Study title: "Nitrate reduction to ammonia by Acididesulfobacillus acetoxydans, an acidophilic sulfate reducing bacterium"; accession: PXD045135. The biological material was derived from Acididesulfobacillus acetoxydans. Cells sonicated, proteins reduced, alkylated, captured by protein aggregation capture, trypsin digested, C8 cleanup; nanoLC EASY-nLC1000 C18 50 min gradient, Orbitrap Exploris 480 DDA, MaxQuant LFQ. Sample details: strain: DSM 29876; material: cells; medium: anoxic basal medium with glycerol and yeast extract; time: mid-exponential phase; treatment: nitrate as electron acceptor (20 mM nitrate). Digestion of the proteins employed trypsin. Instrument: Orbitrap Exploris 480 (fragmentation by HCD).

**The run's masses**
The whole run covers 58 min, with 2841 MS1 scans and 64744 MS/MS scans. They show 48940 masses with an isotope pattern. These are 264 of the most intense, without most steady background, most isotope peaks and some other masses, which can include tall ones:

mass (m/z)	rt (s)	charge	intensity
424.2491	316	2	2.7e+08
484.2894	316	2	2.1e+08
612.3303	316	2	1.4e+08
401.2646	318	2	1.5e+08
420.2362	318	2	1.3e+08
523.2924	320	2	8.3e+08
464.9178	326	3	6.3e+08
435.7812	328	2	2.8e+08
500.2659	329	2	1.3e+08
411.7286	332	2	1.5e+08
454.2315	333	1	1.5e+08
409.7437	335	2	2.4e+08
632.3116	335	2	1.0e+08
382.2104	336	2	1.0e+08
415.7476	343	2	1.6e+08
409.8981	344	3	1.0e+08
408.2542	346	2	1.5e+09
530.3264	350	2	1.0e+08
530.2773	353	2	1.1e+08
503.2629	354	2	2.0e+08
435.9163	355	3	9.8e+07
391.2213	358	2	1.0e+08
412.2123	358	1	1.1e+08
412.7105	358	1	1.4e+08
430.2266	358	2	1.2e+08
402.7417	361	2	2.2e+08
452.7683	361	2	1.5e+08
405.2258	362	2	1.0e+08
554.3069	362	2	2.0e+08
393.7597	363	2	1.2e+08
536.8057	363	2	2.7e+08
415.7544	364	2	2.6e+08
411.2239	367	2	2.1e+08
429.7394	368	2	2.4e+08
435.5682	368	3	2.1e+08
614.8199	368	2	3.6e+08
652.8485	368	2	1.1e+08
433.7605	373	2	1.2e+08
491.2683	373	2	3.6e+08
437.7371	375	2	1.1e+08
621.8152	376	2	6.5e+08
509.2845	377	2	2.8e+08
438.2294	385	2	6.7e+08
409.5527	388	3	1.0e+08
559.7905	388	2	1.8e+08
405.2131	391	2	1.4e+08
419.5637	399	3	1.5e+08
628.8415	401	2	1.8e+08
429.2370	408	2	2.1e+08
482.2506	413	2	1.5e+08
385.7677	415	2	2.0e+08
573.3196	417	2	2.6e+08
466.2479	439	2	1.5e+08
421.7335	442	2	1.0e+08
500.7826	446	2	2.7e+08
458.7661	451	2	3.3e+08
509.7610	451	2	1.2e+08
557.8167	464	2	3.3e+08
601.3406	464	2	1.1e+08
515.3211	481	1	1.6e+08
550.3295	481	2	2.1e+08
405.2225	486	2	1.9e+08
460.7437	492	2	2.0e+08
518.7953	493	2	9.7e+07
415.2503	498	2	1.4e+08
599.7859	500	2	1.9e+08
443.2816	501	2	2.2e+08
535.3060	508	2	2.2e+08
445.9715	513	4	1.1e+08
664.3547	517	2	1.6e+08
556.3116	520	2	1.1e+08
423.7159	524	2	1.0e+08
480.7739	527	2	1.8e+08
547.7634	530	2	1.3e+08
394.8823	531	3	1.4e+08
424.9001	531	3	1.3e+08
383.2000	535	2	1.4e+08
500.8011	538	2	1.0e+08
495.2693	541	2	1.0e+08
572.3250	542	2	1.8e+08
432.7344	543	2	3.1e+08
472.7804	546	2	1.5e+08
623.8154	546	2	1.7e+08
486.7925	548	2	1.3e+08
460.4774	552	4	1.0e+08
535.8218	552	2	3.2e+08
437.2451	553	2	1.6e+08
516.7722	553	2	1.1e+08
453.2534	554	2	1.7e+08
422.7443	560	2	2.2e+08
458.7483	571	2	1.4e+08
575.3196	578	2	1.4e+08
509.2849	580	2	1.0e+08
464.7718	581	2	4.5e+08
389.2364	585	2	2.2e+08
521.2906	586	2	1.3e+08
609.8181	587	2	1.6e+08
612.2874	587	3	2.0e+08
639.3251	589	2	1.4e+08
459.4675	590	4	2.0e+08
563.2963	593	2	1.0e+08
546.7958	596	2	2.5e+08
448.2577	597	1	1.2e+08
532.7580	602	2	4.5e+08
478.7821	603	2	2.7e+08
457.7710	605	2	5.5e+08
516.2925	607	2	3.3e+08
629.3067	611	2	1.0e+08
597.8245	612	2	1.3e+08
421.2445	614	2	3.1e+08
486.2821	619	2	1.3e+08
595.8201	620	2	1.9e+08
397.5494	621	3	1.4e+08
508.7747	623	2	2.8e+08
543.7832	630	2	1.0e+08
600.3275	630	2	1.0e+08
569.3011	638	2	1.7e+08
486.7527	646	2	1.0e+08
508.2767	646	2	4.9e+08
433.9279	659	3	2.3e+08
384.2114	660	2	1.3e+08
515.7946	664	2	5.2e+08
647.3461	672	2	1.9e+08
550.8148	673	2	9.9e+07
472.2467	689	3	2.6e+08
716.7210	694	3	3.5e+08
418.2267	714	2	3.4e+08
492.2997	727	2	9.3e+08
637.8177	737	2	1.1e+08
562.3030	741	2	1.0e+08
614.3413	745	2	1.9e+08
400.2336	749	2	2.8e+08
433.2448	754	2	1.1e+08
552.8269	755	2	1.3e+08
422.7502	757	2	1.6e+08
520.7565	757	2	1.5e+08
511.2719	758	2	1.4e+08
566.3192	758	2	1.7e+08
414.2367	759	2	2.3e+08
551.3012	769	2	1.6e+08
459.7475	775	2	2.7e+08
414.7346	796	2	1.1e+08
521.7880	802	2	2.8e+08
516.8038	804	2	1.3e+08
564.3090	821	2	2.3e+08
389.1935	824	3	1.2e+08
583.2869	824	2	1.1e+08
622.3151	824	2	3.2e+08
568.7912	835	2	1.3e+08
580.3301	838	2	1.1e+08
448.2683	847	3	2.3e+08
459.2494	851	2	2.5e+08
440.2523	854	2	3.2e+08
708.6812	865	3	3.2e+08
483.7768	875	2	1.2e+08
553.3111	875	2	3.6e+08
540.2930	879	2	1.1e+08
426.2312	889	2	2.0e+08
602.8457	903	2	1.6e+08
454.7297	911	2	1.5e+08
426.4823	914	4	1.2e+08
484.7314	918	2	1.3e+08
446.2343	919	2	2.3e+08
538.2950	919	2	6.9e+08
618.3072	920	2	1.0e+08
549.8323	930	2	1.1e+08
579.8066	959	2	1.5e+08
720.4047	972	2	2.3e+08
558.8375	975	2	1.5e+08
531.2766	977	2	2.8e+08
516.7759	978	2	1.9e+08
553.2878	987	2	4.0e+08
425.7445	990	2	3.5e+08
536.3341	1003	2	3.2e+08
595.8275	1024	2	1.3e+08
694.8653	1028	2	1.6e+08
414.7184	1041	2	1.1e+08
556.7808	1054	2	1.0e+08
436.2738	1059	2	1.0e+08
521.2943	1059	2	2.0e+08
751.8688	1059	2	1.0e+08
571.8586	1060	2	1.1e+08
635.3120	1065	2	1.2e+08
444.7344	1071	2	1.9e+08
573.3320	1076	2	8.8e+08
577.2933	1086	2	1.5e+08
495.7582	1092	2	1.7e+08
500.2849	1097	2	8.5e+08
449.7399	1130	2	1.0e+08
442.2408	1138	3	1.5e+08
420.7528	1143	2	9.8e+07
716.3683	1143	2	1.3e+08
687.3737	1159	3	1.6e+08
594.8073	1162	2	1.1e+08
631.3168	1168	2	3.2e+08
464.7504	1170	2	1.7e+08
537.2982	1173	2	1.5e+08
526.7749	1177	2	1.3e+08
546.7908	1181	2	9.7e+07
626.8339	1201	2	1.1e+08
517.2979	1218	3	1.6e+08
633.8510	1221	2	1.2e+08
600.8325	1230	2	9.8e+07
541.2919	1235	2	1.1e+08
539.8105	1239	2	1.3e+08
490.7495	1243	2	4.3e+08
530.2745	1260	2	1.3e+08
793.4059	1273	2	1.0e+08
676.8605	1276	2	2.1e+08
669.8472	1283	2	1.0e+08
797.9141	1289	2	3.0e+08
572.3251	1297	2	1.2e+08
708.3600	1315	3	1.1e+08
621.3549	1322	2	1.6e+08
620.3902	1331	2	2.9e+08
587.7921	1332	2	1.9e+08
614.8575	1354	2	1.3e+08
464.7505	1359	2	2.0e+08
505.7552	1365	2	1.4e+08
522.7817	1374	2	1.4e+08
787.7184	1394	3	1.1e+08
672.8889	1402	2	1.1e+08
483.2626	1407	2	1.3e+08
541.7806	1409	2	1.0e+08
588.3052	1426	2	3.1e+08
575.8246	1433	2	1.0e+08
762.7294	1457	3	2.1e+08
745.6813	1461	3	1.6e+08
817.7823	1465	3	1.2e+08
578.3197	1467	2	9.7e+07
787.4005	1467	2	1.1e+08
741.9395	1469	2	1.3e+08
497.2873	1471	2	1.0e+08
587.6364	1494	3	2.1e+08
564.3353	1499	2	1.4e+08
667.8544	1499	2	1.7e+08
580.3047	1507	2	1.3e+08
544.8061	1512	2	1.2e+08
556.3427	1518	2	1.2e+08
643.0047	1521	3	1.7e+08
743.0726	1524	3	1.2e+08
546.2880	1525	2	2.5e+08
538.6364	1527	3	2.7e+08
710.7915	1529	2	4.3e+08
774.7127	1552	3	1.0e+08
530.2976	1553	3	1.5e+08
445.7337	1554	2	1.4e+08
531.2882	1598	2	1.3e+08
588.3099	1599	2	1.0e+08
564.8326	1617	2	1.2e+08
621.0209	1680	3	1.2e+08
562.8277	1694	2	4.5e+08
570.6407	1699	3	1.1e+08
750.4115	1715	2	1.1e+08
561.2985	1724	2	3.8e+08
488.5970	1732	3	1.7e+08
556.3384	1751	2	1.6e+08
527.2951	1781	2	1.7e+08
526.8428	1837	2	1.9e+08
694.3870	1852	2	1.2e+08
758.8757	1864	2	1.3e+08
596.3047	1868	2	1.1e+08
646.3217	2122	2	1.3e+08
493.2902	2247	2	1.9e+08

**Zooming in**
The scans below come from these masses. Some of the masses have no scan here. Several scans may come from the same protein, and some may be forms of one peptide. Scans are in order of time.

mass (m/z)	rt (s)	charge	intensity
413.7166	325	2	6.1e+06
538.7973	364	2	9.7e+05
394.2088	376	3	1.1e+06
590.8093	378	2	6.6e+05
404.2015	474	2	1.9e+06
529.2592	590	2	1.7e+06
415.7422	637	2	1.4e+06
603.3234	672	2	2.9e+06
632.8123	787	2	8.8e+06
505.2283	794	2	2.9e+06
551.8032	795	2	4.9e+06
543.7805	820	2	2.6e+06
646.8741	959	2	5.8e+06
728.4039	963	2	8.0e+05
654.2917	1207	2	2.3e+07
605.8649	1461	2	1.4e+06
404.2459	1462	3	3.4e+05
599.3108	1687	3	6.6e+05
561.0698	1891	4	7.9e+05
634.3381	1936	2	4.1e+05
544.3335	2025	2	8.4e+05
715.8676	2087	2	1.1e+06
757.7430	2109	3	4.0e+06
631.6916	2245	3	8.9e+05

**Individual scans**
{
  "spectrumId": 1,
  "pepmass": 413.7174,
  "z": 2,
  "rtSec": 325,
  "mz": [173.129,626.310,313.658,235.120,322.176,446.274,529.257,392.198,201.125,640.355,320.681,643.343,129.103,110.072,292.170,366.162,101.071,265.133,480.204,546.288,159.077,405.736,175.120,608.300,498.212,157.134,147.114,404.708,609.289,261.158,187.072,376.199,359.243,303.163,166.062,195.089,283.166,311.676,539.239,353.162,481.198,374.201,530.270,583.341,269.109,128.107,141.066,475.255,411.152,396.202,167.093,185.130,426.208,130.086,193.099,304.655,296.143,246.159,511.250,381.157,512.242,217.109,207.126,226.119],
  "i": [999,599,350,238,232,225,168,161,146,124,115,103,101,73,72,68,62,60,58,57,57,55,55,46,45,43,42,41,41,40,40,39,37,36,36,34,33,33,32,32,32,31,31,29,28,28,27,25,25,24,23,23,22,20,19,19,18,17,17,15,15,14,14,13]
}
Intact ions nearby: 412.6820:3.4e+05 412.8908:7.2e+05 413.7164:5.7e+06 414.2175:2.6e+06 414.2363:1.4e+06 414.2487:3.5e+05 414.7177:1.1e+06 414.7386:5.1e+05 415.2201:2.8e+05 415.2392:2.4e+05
Peak labels: 110.07: immonium H; 129.10: y_1-H2O; 130.09: y_1-NH3; 147.11: y_1; 173.13: a_2; 201.13: b_2; 207.13: int PH-CO; 235.12: int PH; 261.16: y_2; 265.13: y_4++; 269.11: int HM; 313.66: y_5++; 366.16: int PHM; 392.20: y_3; 404.71: precursor-H2O++; 480.20: int PHMN; 511.25: y_4-H2O; 529.26: y_4; 609.29: y_5-NH3; 626.31: y_5
Possible sequences:
- TVPHMNK [0.99]

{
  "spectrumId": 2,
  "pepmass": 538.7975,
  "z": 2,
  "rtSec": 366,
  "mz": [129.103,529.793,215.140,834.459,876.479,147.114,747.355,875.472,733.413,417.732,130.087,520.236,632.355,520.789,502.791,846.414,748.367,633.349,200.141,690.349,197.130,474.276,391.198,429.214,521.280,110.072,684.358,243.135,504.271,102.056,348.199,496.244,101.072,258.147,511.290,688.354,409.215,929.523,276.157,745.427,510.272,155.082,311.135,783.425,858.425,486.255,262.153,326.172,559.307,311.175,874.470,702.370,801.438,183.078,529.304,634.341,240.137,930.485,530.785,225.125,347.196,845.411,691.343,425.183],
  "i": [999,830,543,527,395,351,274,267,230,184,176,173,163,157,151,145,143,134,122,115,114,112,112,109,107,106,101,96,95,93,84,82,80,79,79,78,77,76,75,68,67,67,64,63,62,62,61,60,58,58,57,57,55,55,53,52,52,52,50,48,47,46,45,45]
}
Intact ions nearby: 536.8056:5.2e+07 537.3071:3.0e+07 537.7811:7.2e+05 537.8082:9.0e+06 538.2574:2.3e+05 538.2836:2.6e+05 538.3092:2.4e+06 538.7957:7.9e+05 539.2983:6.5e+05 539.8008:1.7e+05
Peak labels: 102.06: a_1; 129.10: y_1-H2O; 130.09: y_1-NH3; 147.11: y_1; 215.14: a_2; 225.13: b_2-H2O; 243.14: b_2; 258.15: y_2-H2O; 276.16: y_2; 326.17: b_3-H2O; 417.73: y_7++; 474.28: y_8++; 486.26: y_4-H2O; 504.27: y_4; 529.79: precursor-H2O++; 684.36: b_6-H2O; 702.37: b_6; 733.41: y_6; 783.43: b_7-H2O; 801.44: b_7; 834.46: y_7; 930.49: b_8
Possible sequences:
- ELTTKEVEK [0.99]

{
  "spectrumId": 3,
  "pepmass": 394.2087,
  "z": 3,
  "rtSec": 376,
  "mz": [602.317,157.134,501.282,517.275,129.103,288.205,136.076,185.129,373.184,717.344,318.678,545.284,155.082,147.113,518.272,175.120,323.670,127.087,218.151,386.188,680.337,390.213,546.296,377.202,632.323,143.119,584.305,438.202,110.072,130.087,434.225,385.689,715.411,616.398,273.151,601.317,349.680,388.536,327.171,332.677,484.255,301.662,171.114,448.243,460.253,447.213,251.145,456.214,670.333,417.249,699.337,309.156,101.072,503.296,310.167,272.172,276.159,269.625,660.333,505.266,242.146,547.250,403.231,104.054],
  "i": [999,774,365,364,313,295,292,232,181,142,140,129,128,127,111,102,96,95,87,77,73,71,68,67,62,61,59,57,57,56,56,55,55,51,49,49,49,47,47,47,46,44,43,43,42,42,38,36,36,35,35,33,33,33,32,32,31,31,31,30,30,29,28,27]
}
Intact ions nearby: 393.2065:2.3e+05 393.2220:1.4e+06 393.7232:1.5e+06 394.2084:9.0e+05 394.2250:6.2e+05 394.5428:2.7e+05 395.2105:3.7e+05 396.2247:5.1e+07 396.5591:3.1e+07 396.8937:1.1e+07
Peak labels: 136.08: immonium Y; 175.12: y_1; 251.15: b_4++; 288.21: y_2; 323.67: b_5-H2O++; 332.68: b_5++; 373.18: b_3; 388.54: precursor-NH3+++; 403.23: y_3; 438.20: b_8-H2O++; 447.21: b_8++; 460.25: y_4; 484.26: b_4-NH3; 501.28: b_4; 517.28: y_5; 680.34: y_6
Possible sequences:
- RTDKYGGDLR [0.99]

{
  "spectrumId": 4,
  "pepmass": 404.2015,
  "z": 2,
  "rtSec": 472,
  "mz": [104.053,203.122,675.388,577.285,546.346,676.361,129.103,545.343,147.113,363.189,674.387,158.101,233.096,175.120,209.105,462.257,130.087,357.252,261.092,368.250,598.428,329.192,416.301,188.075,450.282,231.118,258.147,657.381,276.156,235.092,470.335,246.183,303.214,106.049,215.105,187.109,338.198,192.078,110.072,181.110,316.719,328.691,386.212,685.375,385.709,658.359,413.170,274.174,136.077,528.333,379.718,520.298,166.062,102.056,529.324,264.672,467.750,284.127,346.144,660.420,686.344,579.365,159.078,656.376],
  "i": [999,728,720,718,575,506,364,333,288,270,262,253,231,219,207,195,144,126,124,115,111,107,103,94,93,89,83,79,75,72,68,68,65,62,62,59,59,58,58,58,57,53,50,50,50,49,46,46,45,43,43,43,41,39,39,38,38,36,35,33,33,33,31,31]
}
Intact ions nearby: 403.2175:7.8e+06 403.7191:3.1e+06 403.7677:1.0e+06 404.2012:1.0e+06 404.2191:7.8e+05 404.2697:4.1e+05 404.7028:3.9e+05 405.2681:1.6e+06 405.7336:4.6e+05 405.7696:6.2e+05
Peak labels: 102.06: immonium E; 104.05: immonium M; 129.10: y_1-H2O; 130.09: y_1-NH3; 147.11: y_1; 187.11: int VS; 203.12: a_2; 215.11: int VD; 231.12: b_2; 258.15: y_2-H2O; 276.16: y_2; 346.14: b_3; 363.19: y_3; 462.26: y_4; 577.29: y_5; 676.36: y_6
Possible sequences:
- MVDVSEK [0.99]

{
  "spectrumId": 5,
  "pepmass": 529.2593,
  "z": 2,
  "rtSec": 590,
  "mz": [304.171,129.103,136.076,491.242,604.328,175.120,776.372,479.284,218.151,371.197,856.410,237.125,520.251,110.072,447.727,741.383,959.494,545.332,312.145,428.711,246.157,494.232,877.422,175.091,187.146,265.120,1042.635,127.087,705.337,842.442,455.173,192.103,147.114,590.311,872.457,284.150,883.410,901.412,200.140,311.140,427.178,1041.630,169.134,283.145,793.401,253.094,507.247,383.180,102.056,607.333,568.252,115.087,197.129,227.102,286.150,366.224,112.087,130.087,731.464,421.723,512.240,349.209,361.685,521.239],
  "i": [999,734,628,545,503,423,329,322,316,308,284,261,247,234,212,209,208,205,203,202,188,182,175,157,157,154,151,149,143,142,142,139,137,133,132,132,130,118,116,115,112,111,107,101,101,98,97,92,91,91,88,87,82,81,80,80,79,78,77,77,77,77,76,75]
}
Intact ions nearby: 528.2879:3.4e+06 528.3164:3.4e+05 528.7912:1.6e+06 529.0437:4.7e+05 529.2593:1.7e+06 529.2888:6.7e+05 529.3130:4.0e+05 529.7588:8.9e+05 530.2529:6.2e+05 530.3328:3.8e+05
Peak labels: 102.06: immonium E; 112.09: immonium R-NH3; 136.08: immonium Y; 175.12: y_1; 237.13: a_2; 265.12: b_2; 286.15: y_2-H2O; 304.17: y_4++; 361.69: y_5++; 447.73: y_7++; 520.25: precursor-H2O++; 590.31: y_4-NH3; 607.33: y_4; 705.34: y_5-NH3; 776.37: y_6-NH3; 793.40: y_6; 877.42: y_7-NH3
Possible sequences:
- YTADFRER [0.99]

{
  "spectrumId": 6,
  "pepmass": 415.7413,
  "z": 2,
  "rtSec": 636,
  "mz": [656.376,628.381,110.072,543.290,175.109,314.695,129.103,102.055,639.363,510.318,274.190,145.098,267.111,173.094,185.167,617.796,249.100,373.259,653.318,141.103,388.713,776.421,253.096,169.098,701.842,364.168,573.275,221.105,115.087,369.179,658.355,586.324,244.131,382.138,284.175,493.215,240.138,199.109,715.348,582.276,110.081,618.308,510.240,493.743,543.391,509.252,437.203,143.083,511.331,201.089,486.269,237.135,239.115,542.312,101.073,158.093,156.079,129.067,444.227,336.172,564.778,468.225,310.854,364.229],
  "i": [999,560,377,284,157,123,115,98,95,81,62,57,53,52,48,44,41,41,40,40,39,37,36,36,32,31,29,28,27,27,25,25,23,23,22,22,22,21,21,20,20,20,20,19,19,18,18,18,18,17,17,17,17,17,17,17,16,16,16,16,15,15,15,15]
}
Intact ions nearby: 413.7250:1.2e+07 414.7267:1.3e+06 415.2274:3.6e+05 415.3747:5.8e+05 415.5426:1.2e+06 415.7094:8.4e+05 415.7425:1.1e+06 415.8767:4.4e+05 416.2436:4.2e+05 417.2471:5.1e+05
Peak labels: 102.06: immonium E; 175.11: y_2; 486.27: b_4; 543.29: b_5; 628.38: a_6; 656.38: b_6
Possible sequences:
- LRESGIVG [0.80]
- none of these [0.20]

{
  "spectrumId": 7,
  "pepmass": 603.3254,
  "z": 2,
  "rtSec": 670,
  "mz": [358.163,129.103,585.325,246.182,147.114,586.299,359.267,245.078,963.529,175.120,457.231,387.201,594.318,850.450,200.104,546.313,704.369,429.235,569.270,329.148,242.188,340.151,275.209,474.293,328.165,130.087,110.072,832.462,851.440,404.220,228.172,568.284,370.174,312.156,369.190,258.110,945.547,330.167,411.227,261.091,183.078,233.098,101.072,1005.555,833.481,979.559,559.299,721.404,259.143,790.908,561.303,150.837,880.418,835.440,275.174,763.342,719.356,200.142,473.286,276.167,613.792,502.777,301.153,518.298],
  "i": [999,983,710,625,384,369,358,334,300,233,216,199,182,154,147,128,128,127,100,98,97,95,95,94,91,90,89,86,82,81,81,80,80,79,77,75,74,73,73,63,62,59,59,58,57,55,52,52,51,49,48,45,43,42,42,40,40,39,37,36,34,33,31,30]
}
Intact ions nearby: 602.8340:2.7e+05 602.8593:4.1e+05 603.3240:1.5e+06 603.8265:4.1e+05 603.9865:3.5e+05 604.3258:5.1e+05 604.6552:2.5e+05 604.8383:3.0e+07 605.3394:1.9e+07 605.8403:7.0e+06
Peak labels: 101.07: immonium Q; 129.10: y_1-H2O; 130.09: y_1-NH3; 147.11: y_1; 233.10: a_2; 261.09: b_2; 275.21: y_2; 473.29: y_7++; 518.30: y_4; 594.32: precursor-H2O++; 704.37: y_5; 832.46: y_6; 945.55: y_7
Possible sequences:
- EMIKWDQKK [0.90]

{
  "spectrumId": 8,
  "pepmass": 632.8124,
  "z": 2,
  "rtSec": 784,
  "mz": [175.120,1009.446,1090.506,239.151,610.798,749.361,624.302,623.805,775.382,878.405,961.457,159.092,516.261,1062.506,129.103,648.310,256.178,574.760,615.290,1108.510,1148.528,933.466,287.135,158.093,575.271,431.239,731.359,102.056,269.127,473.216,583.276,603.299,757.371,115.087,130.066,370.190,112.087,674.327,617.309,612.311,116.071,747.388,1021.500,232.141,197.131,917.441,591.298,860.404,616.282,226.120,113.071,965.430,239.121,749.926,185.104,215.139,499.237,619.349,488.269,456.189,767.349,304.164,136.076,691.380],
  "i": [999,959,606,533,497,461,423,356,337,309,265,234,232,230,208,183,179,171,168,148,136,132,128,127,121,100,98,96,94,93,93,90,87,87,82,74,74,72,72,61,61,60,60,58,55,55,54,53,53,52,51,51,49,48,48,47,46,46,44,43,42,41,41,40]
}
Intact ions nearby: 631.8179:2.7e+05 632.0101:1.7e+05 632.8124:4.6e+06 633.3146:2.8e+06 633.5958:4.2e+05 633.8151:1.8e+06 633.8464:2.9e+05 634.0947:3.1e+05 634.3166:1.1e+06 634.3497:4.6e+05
Peak labels: 102.06: immonium E; 112.09: immonium R-NH3; 158.09: y_1-NH3; 159.09: immonium W; 175.12: y_1; 239.15: b_2-NH3; 256.18: b_2; 287.14: y_2-NH3; 304.16: y_2; 370.19: b_3-NH3; 473.22: y_3-NH3; 488.27: a_4; 499.24: b_4-NH3; 516.26: b_4; 574.76: y_9-NH3++; 583.28: y_9++; 591.30: y_4; 617.31: b_5; 623.81: precursor-H2O++; 624.30: precursor-NH3++; 648.31: y_5; 674.33: b_6; 731.36: y_6-H2O; 747.39: a_7; 749.36: y_6; 757.37: b_7-H2O; 775.38: b_7; 860.40: y_7-H2O; 878.41: y_7; 933.47: a_8; 961.46: b_8; 1009.45: y_8; 1062.51: a_9; 1090.51: b_9; 1148.53: y_9-NH3
Possible sequences:
- VRMETGTWER [0.99]

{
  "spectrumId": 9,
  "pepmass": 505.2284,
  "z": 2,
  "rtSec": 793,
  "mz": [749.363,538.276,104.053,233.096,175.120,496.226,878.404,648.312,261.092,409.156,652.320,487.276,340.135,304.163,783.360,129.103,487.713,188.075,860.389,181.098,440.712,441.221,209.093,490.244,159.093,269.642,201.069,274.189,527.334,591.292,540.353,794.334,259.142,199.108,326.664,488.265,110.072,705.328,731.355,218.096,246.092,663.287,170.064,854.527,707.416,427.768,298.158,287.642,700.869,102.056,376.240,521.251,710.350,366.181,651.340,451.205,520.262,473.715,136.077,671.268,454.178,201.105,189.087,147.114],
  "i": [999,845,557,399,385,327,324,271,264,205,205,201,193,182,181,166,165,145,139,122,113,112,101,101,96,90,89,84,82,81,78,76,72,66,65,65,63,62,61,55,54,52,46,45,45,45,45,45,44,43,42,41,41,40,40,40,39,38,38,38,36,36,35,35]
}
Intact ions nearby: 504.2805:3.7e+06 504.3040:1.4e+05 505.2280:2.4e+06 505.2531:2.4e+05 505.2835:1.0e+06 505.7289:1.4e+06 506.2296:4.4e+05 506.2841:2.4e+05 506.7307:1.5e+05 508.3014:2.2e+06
Against scan 8, this peptide measures about 255.17 Da lighter. Shared peaks include scan 8's y_1, y_2, y_4, y_5, y_6 and y_7. Shifted by that mass: scan 8's b_4 to 261.09 (b_2 here).
Peak labels: 102.06: immonium E; 104.05: immonium M; 159.09: immonium W; 175.12: y_1; 233.10: a_2; 261.09: b_2; 304.16: y_2; 366.18: y_6-H2O++; 490.24: y_3; 496.23: precursor-H2O++; 591.29: y_4; 648.31: y_5; 731.36: y_6-H2O; 749.36: y_6; 860.39: y_7-H2O; 878.40: y_7
Possible sequences:
- METGTWER [0.99]

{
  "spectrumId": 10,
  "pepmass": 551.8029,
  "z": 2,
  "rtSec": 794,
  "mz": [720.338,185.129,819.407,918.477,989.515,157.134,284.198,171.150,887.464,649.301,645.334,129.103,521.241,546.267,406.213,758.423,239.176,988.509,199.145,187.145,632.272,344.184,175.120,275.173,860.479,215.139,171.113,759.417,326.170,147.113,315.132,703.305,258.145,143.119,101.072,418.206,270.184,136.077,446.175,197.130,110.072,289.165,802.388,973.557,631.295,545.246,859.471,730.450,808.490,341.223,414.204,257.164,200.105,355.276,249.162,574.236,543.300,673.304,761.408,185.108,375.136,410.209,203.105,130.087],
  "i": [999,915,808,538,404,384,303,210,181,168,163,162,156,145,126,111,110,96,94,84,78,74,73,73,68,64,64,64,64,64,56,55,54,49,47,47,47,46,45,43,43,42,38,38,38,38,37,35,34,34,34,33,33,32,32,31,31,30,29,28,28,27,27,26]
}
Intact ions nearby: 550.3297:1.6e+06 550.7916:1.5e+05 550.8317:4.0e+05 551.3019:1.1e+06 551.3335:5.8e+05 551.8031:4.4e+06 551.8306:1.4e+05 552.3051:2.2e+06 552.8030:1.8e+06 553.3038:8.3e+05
Peak labels: 101.07: immonium Q; 129.10: y_1-H2O; 130.09: y_1-NH3; 143.12: int AV-CO; 147.11: y_1; 157.13: a_2; 171.11: int AV; 171.15: int VV-CO; 185.13: b_2; 199.15: int VV; 200.11: int AQ; 257.16: y_2-H2O; 258.15: y_2-NH3; 270.18: int AVV; 275.17: y_2; 284.20: b_3; 315.13: int AQD; 341.22: int AVVA; 375.14: int QDM; 406.21: y_3; 410.21: y_7++; 446.18: int AQDM; 521.24: y_4; 631.30: y_5-H2O; 632.27: y_5-NH3; 649.30: y_5; 703.31: y_6-NH3; 720.34: y_6; 802.39: y_7-NH3; 819.41: y_7; 918.48: y_8; 989.52: y_9
Possible sequences:
- IAVVAQDMQK [0.99]
Likely co-fragmented peptide: ITELVQEGGR (2+, m/z 551.30): 175.12: y_1; 215.14: b_2; 289.17: y_3; 344.18: b_3; 418.21: y_4; 546.27: y_5; 645.33: y_6; 758.42: y_7; 887.46: y_8; 988.51: y_9

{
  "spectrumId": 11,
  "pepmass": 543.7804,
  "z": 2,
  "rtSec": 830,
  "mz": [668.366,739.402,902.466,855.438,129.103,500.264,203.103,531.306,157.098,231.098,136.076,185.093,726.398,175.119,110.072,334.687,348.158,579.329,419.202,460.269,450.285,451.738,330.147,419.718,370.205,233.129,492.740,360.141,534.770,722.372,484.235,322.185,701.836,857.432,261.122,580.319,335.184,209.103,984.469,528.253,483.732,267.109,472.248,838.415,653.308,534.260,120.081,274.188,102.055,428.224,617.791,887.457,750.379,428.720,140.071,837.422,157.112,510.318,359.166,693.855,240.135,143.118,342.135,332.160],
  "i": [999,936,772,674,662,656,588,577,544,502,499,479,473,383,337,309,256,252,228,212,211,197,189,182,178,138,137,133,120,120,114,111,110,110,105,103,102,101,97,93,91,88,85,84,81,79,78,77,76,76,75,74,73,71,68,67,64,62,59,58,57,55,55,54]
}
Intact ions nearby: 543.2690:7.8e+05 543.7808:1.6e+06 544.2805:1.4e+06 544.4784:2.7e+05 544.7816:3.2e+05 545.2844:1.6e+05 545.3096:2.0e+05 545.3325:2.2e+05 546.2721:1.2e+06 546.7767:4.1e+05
Peak labels: 110.07: immonium H; 136.08: immonium Y; 157.10: a_2; 175.12: y_1; 185.09: b_2; 209.10: int AH; 233.13: int PY-CO; 261.12: int PY; 274.19: y_2; 330.15: b_3-H2O; 332.16: int PYA; 334.69: y_5++; 348.16: b_3; 370.21: y_6++; 451.74: y_7++; 460.27: y_3; 500.26: y_8++; 531.31: y_4; 534.77: precursor-H2O++; 668.37: y_5; 722.37: y_6-NH3; 739.40: y_6; 902.47: y_7
Possible sequences:
- SPYAHAWVR [0.99]

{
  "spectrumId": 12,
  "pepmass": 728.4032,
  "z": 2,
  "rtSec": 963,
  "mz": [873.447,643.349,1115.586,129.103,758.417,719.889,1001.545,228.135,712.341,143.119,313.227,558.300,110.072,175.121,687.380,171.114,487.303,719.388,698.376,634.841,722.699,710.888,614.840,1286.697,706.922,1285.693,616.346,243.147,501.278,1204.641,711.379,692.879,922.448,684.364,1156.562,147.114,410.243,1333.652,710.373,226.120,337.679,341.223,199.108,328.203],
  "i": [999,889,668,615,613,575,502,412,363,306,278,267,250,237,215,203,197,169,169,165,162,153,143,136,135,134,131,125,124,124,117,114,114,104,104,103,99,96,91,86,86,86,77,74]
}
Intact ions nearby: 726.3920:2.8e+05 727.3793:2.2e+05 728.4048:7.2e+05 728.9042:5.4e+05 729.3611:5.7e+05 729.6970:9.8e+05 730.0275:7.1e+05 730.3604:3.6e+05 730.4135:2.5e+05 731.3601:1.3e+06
Peak labels: 143.12: a_2; 171.11: b_2; 175.12: y_1; 228.14: b_3; 243.15: int NK; 313.23: a_4; 328.20: y_3-NH3; 341.22: b_4; 487.30: y_5; 501.28: y_10++; 558.30: y_11++; 614.84: y_12++; 616.35: y_6; 634.84: y_13-NH3++; 643.35: y_13++; 684.36: y_14-NH3++; 687.38: y_7; 692.88: y_14++; 698.38: b_7; 719.39: precursor-H2O++; 719.89: precursor-NH3++; 758.42: y_8; 873.45: y_9; 1001.55: y_10; 1115.59: y_11; 1285.69: y_13; 1286.70: y_13 isotope
Possible sequences:
- AVGLNKDAAEAAGIR [0.99]

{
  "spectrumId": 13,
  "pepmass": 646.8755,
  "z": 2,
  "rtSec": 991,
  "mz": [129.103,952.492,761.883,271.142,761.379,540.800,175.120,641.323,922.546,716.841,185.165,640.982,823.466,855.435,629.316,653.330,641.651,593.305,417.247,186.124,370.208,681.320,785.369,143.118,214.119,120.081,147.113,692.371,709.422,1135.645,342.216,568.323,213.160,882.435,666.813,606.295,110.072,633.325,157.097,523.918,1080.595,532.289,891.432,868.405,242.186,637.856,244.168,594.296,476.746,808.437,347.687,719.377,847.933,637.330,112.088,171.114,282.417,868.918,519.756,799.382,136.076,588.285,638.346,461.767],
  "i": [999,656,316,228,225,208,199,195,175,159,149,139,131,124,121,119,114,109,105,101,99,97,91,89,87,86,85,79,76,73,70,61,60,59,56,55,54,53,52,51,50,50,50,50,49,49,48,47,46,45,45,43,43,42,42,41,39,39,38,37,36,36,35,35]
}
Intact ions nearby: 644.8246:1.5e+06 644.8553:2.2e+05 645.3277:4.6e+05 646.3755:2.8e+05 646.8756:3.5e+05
Peak labels: 120.08: immonium F; 129.10: y_1-H2O; 136.08: immonium Y; 147.11: y_1; 185.17: a_2; 213.16: b_2; 214.12: int VGG; 342.22: b_6-NH3++; 476.75: y_10++; 532.29: y_11-NH3++; 540.80: y_11++; 593.31: y_7; 637.86: precursor-H2O++; 638.35: precursor-NH3++; 692.37: y_8; 855.44: y_9; 952.49: y_10; 1080.60: y_11
Possible sequences:
- VIKPYVGGGFGAK [0.99]
Likely co-fragmented peptide: GVNVVNGKLTYK (2+, m/z 646.38): 157.10: b_2; 271.14: b_3; 370.21: b_4; 709.42: y_6; 823.47: y_7; 1135.65: y_10

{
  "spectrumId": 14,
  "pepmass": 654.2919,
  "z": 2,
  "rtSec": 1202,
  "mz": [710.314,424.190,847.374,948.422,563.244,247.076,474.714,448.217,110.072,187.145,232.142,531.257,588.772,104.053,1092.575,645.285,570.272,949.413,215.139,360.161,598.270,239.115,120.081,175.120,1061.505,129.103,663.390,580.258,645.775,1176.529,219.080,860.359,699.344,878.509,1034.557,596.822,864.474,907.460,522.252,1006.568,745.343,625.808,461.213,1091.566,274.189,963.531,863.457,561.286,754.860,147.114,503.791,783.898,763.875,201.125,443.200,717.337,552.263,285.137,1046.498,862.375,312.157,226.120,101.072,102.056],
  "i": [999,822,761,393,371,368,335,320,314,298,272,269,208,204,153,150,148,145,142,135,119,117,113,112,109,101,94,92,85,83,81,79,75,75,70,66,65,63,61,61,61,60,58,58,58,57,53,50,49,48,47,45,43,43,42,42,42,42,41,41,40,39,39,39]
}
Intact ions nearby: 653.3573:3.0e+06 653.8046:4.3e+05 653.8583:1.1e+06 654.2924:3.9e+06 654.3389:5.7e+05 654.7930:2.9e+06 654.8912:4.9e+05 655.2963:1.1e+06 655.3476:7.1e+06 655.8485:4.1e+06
Peak labels: 102.06: immonium E; 104.05: immonium M; 110.07: immonium H; 120.08: immonium F; 175.12: y_1; 187.15: int LT-CO; 215.14: int LT; 219.08: a_2; 232.14: y_2; 239.12: int TH; 247.08: b_2; 285.14: int HF; 360.16: b_3; 424.19: y_7++; 443.20: b_4-H2O; 448.22: y_4; 461.21: b_4; 474.71: y_8++; 522.25: y_9-H2O++; 531.26: y_9++; 563.24: y_5; 570.27: a_5; 580.26: b_5-H2O; 588.77: y_10++; 598.27: b_5; 645.29: precursor-H2O++; 645.78: precursor-NH3++; 710.31: y_6; 717.34: a_6; 745.34: b_6; 847.37: y_7; 860.36: b_7; 948.42: y_8; 1061.51: y_9; 1176.53: y_10
Possible sequences:
- MDLTHFDSEGR [0.99]

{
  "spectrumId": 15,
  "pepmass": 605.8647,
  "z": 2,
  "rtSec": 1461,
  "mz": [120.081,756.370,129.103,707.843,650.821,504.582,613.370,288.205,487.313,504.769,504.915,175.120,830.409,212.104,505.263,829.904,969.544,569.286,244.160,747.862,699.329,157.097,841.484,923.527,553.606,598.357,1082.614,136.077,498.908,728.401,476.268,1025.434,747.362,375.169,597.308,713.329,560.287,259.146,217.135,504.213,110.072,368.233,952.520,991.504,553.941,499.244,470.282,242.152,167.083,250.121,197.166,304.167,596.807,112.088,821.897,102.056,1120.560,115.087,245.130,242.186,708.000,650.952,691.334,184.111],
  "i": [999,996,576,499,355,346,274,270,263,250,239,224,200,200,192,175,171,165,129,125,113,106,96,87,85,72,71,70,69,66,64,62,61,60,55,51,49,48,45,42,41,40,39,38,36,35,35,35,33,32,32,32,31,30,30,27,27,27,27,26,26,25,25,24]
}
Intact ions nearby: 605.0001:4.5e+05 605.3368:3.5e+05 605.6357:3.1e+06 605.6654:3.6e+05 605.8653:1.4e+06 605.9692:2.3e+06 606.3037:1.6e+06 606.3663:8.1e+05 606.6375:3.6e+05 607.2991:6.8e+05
Peak labels: 112.09: immonium R-NH3; 175.12: y_1; 242.19: b_2; 288.21: y_2; 476.27: y_8-H2O++; 598.36: b_5; 613.37: y_5; 728.40: y_6; 841.48: y_7; 923.53: b_8; 952.52: y_8-NH3; 969.54: y_8; 1082.61: y_9
Possible sequences:
- KIQLDPIDLR [0.99]

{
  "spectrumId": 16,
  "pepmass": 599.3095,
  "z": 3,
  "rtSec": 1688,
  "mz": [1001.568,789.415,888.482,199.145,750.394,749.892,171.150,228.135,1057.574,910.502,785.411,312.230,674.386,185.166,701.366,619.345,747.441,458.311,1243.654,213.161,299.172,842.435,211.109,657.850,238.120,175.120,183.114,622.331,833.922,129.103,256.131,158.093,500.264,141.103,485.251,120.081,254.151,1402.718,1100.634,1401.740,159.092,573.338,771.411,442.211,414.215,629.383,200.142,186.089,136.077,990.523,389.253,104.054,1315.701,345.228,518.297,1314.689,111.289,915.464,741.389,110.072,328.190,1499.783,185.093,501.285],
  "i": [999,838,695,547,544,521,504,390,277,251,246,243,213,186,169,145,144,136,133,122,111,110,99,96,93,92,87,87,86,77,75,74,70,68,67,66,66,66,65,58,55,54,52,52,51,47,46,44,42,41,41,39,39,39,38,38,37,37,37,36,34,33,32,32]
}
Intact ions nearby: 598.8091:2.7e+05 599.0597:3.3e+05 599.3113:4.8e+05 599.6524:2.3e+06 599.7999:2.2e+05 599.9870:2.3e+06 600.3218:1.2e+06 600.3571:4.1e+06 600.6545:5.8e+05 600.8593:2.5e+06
Peak labels: nothing assigned
Possible sequences: none found
Some peaks fit a peptide that may have been co-isolated: INAPSAWFYKTETLR (3+, m/z 599.65): 175.12: y_1; 228.14: b_2; 299.17: b_3; 389.25: y_3; 619.35: y_5; 747.44: y_6; 910.50: y_7; 1057.57: y_8; 1243.65: y_9; 1314.69: y_10

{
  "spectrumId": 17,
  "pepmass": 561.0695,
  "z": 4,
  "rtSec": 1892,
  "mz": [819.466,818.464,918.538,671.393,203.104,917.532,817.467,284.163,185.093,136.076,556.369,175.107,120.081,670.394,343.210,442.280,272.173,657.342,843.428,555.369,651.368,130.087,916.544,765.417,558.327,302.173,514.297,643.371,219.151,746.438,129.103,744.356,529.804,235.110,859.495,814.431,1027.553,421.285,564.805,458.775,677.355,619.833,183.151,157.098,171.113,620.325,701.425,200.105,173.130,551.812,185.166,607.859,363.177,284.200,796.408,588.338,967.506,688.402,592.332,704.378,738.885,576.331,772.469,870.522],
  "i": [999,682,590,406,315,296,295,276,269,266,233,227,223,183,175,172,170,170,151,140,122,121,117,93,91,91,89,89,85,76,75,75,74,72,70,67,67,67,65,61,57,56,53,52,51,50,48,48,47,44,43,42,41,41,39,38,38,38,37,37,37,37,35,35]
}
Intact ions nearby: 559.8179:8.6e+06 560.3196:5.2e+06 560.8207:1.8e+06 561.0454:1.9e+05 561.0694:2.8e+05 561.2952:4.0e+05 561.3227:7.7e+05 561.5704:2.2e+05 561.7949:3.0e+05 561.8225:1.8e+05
Peak labels: 458.78: y_9++; 514.30: y_10-NH3++; 558.33: y_11++; 576.33: y_5; 607.86: y_12++; 643.37: y_13++; 704.38: b_15-NH3++; 744.36: b_8; 746.44: y_7; 817.47: y_8; 843.43: b_9; 916.54: y_9; 1027.55: b_11
Possible sequences:
- SGGIEKGDVLAVAQVAGIMAAKR [0.90]
Likely co-fragmented peptide: TTVFDLVAPR (2+, m/z 559.82): 203.10: b_2; 272.17: y_2; 302.17: b_3; 343.21: y_3; 442.28: y_4; 670.39: y_6; 677.36: b_6

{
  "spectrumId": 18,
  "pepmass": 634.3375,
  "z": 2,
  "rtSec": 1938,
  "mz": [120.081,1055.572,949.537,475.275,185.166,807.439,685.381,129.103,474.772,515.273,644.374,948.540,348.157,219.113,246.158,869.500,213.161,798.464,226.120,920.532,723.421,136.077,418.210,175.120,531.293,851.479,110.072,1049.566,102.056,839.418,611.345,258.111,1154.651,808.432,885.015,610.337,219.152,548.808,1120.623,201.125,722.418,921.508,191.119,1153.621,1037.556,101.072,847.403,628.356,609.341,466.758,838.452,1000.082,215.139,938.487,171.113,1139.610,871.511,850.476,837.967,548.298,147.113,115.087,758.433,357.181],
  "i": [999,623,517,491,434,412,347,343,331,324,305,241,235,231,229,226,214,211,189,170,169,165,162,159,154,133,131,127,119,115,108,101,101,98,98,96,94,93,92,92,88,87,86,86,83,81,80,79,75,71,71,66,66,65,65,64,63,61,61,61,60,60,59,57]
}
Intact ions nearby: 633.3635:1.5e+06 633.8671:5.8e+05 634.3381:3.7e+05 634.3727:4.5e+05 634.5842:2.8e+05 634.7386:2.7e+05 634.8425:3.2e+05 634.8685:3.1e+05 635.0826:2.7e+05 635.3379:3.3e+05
Peak labels: 102.06: immonium E; 120.08: immonium F; 136.08: immonium Y; 175.12: y_1; 191.12: a_2; 219.11: b_2; 246.16: y_2; 348.16: b_3; 357.18: int IGDA; 418.21: y_4; 531.29: y_5; 644.37: y_6; 807.44: y_7; 850.48: b_7; 920.53: y_8; 1049.57: y_9; 1120.62: y_10
Possible sequences:
- FAELYLIGDAR [0.99]

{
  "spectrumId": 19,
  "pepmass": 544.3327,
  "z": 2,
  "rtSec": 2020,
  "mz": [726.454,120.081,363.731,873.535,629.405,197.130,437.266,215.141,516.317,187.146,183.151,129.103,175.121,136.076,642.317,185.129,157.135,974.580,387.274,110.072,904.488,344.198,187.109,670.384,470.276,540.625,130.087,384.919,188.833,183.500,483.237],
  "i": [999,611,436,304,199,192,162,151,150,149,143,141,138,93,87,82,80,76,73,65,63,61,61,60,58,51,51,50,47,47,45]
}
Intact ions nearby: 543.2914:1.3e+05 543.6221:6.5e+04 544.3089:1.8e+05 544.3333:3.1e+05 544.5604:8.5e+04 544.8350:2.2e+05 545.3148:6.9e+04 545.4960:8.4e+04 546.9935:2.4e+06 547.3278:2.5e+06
Peak labels: 120.08: immonium F; 175.12: y_1; 187.15: a_2; 197.13: b_2-H2O; 215.14: b_2; 344.20: b_3-H2O; 363.73: y_6++; 387.27: y_3; 437.27: y_7++; 516.32: y_4; 629.41: y_5; 726.45: y_6; 873.54: y_7; 974.58: y_8
Possible sequences:
- LTFPIEIVR [0.99]

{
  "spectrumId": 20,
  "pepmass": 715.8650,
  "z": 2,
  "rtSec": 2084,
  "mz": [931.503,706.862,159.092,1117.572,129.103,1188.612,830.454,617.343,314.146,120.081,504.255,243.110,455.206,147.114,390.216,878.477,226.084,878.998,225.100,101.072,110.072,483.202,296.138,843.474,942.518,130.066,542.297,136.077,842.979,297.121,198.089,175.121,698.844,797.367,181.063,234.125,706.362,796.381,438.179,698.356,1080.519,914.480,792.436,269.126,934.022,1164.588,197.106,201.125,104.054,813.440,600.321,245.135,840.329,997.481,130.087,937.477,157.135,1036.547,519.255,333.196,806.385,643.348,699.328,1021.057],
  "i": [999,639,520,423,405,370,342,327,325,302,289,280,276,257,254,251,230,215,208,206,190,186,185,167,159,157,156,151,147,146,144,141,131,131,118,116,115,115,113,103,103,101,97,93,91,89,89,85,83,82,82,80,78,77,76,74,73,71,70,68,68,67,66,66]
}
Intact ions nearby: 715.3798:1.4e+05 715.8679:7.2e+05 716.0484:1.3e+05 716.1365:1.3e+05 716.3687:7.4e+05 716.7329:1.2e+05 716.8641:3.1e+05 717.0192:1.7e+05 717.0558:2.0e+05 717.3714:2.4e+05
Peak labels: 101.07: a_1; 129.10: y_1-H2O; 130.09: y_1-NH3; 147.11: y_1; 159.09: immonium W; 225.10: b_2-H2O; 226.08: b_2-NH3; 243.11: b_2; 296.14: b_3-H2O; 297.12: b_3-NH3; 314.15: b_3; 333.20: y_2; 390.22: y_3; 483.20: b_4-NH3; 504.26: y_4; 600.32: y_5-NH3; 617.34: y_5; 706.86: precursor-H2O++; 796.38: b_7-H2O; 797.37: b_7-NH3; 813.44: y_7-NH3; 830.45: y_7; 914.48: y_8-NH3; 931.50: y_8; 1080.52: b_10-H2O; 1117.57: y_9; 1188.61: y_10
Possible sequences:
- QNAWTNVLNGWK [0.99]

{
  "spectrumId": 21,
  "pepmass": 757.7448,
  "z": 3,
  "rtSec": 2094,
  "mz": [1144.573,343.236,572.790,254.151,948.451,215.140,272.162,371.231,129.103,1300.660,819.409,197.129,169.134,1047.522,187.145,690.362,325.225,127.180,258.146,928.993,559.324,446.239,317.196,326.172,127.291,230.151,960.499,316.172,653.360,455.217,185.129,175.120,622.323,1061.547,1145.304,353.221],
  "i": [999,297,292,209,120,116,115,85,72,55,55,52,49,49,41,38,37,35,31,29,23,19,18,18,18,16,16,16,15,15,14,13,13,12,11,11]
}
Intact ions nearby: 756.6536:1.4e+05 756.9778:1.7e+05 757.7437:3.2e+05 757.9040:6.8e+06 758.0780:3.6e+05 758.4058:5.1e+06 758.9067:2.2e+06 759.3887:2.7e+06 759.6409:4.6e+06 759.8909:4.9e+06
Peak labels: 175.12: y_1; 185.13: b_2; 316.17: b_3; 928.99: y_17++; 960.50: y_8; 1061.55: y_9
Possible sequences:
- IAMVPMANLGLVTPEGSWTKR [0.90]
Likely co-fragmented peptide: LTGVPVEEMLEAAR (2+, m/z 757.90): 215.14: b_2; 272.16: b_3; 317.20: y_3; 371.23: b_4; 446.24: y_4; 559.32: y_5; 690.36: y_6; 819.41: y_7; 948.45: y_8; 1047.52: y_9; 1144.57: y_10; 1300.66: y_12

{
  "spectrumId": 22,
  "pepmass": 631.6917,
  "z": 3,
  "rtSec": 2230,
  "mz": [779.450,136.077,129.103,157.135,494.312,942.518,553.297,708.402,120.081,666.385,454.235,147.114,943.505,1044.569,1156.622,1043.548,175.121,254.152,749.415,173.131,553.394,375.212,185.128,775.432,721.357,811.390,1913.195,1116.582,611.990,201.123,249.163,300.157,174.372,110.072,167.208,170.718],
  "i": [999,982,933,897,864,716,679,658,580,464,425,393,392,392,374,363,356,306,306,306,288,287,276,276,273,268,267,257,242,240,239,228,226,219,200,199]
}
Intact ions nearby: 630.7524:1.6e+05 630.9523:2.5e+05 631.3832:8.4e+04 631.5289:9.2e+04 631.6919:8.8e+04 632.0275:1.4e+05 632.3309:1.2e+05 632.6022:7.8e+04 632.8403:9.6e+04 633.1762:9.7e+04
Peak labels: 110.07: immonium H; 129.10: y_1-H2O; 136.08: immonium Y; 147.11: y_1; 157.14: a_2; 185.13: b_2; 254.15: int PGV; 300.16: int VEA; 494.31: y_4; 553.30: int PGVEAV; 708.40: y_6; 779.45: y_7; 942.52: y_8; 1043.55: y_9; 1156.62: y_10
Possible sequences:
- ALPGVEAVLTYADVPHLK [0.90]

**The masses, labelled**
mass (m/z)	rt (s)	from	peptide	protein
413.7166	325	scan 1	TVPHMNK	NADH oxidase (A0A8S0VW01)
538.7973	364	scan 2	ELTTKEVEK	NADH oxidase (A0A8S0VW01)
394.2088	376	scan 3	RTDKYGGDLR	NADH oxidase (A0A8S0VW01)
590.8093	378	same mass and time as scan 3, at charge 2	RTDKYGGDLR	NADH oxidase (A0A8S0VW01)
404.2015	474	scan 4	MVDVSEK	moaC
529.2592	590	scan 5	YTADFRER	Aldehyde oxidase and xanthine dehydrogenase, a/b hammerhead domain protein (A0A8S0W9Z3)
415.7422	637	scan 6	LRESGIVG (uncertain)	Aldehyde oxidase and xanthine dehydrogenase, a/b hammerhead domain protein (A0A8S0W9Z3), if the peptide is right
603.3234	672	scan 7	EMIKWDQKK	Aldehyde oxidase and xanthine dehydrogenase, a/b hammerhead domain protein (A0A8S0W9Z3)
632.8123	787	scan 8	VRMETGTWER	moaC
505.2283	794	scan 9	METGTWER	moaC
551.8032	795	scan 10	IAVVAQDMQK	NADH oxidase (A0A8S0VW01)
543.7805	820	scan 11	SPYAHAWVR	Aldehyde oxidase and xanthine dehydrogenase, a/b hammerhead domain protein (A0A8S0W9Z3)
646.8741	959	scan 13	VIKPYVGGGFGAK	a variant or close relative of Aldehyde oxidase and xanthine dehydrogenase, a/b hammerhead domain protein (A0A8S0W9Z3)
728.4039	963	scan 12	AVGLNKDAAEAAGIR	Branched-chain amino acid ABC transporter, permease protein (A0A8S0W852)
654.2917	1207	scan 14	MDLTHFDSEGR	moaC
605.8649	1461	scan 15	KIQLDPIDLR	a variant or close relative of Aldehyde oxidase and xanthine dehydrogenase, a/b hammerhead domain protein (A0A8S0W9Z3)
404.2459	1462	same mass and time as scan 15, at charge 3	KIQLDPIDLR	a variant or close relative of Aldehyde oxidase and xanthine dehydrogenase, a/b hammerhead domain protein (A0A8S0W9Z3)
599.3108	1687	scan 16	unknown	-
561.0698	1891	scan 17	SGGIEKGDVLAVAQVAGIMAAKR	moaC
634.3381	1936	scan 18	FAELYLIGDAR	NADH oxidase (A0A8S0VW01)
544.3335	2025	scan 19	LTFPIEIVR	NADH oxidase (A0A8S0VW01)
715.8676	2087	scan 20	QNAWTNVLNGWK	Branched-chain amino acid ABC transporter, permease protein (A0A8S0W852)
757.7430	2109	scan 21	IAMVPMANLGLVTPEGSWTKR	NADH oxidase (A0A8S0VW01)
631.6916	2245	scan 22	ALPGVEAVLTYADVPHLK	Aldehyde oxidase and xanthine dehydrogenase, a/b hammerhead domain protein (A0A8S0W9Z3)

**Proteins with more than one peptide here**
- Scans 1, 2, 3, 10, 18, 19 and 21: 7 peptides of NADH oxidase (DEACI_0915, A0A8S0VW01). These scans cover residues 19-39, 141-149, 191-200, 203-211, 564-570, 597-606 and 634-644 of its 665 residues.
- Scans 4, 8, 9, 14 and 17: 5 peptides of Cyclic pyranopterin monophosphate synthase (moaC, A0A8S0WX52). These scans cover residues 1-11, 14-20, 33-42 and 45-67 of its 161 residues.
- Scans 5, 7, 11, 13, 15 and 22: 6 peptides of Aldehyde oxidase and xanthine dehydrogenase, a/b hammerhead domain protein (DEACI_0301, A0A8S0W9Z3) or of its close relatives. Scan 6 may belong here too.
- Scans 12 and 20: 2 peptides of Branched-chain amino acid ABC transporter, permease protein (DEACI_0590, A0A8S0W852). These scans cover residues 178-189 and 242-256 of its 376 residues.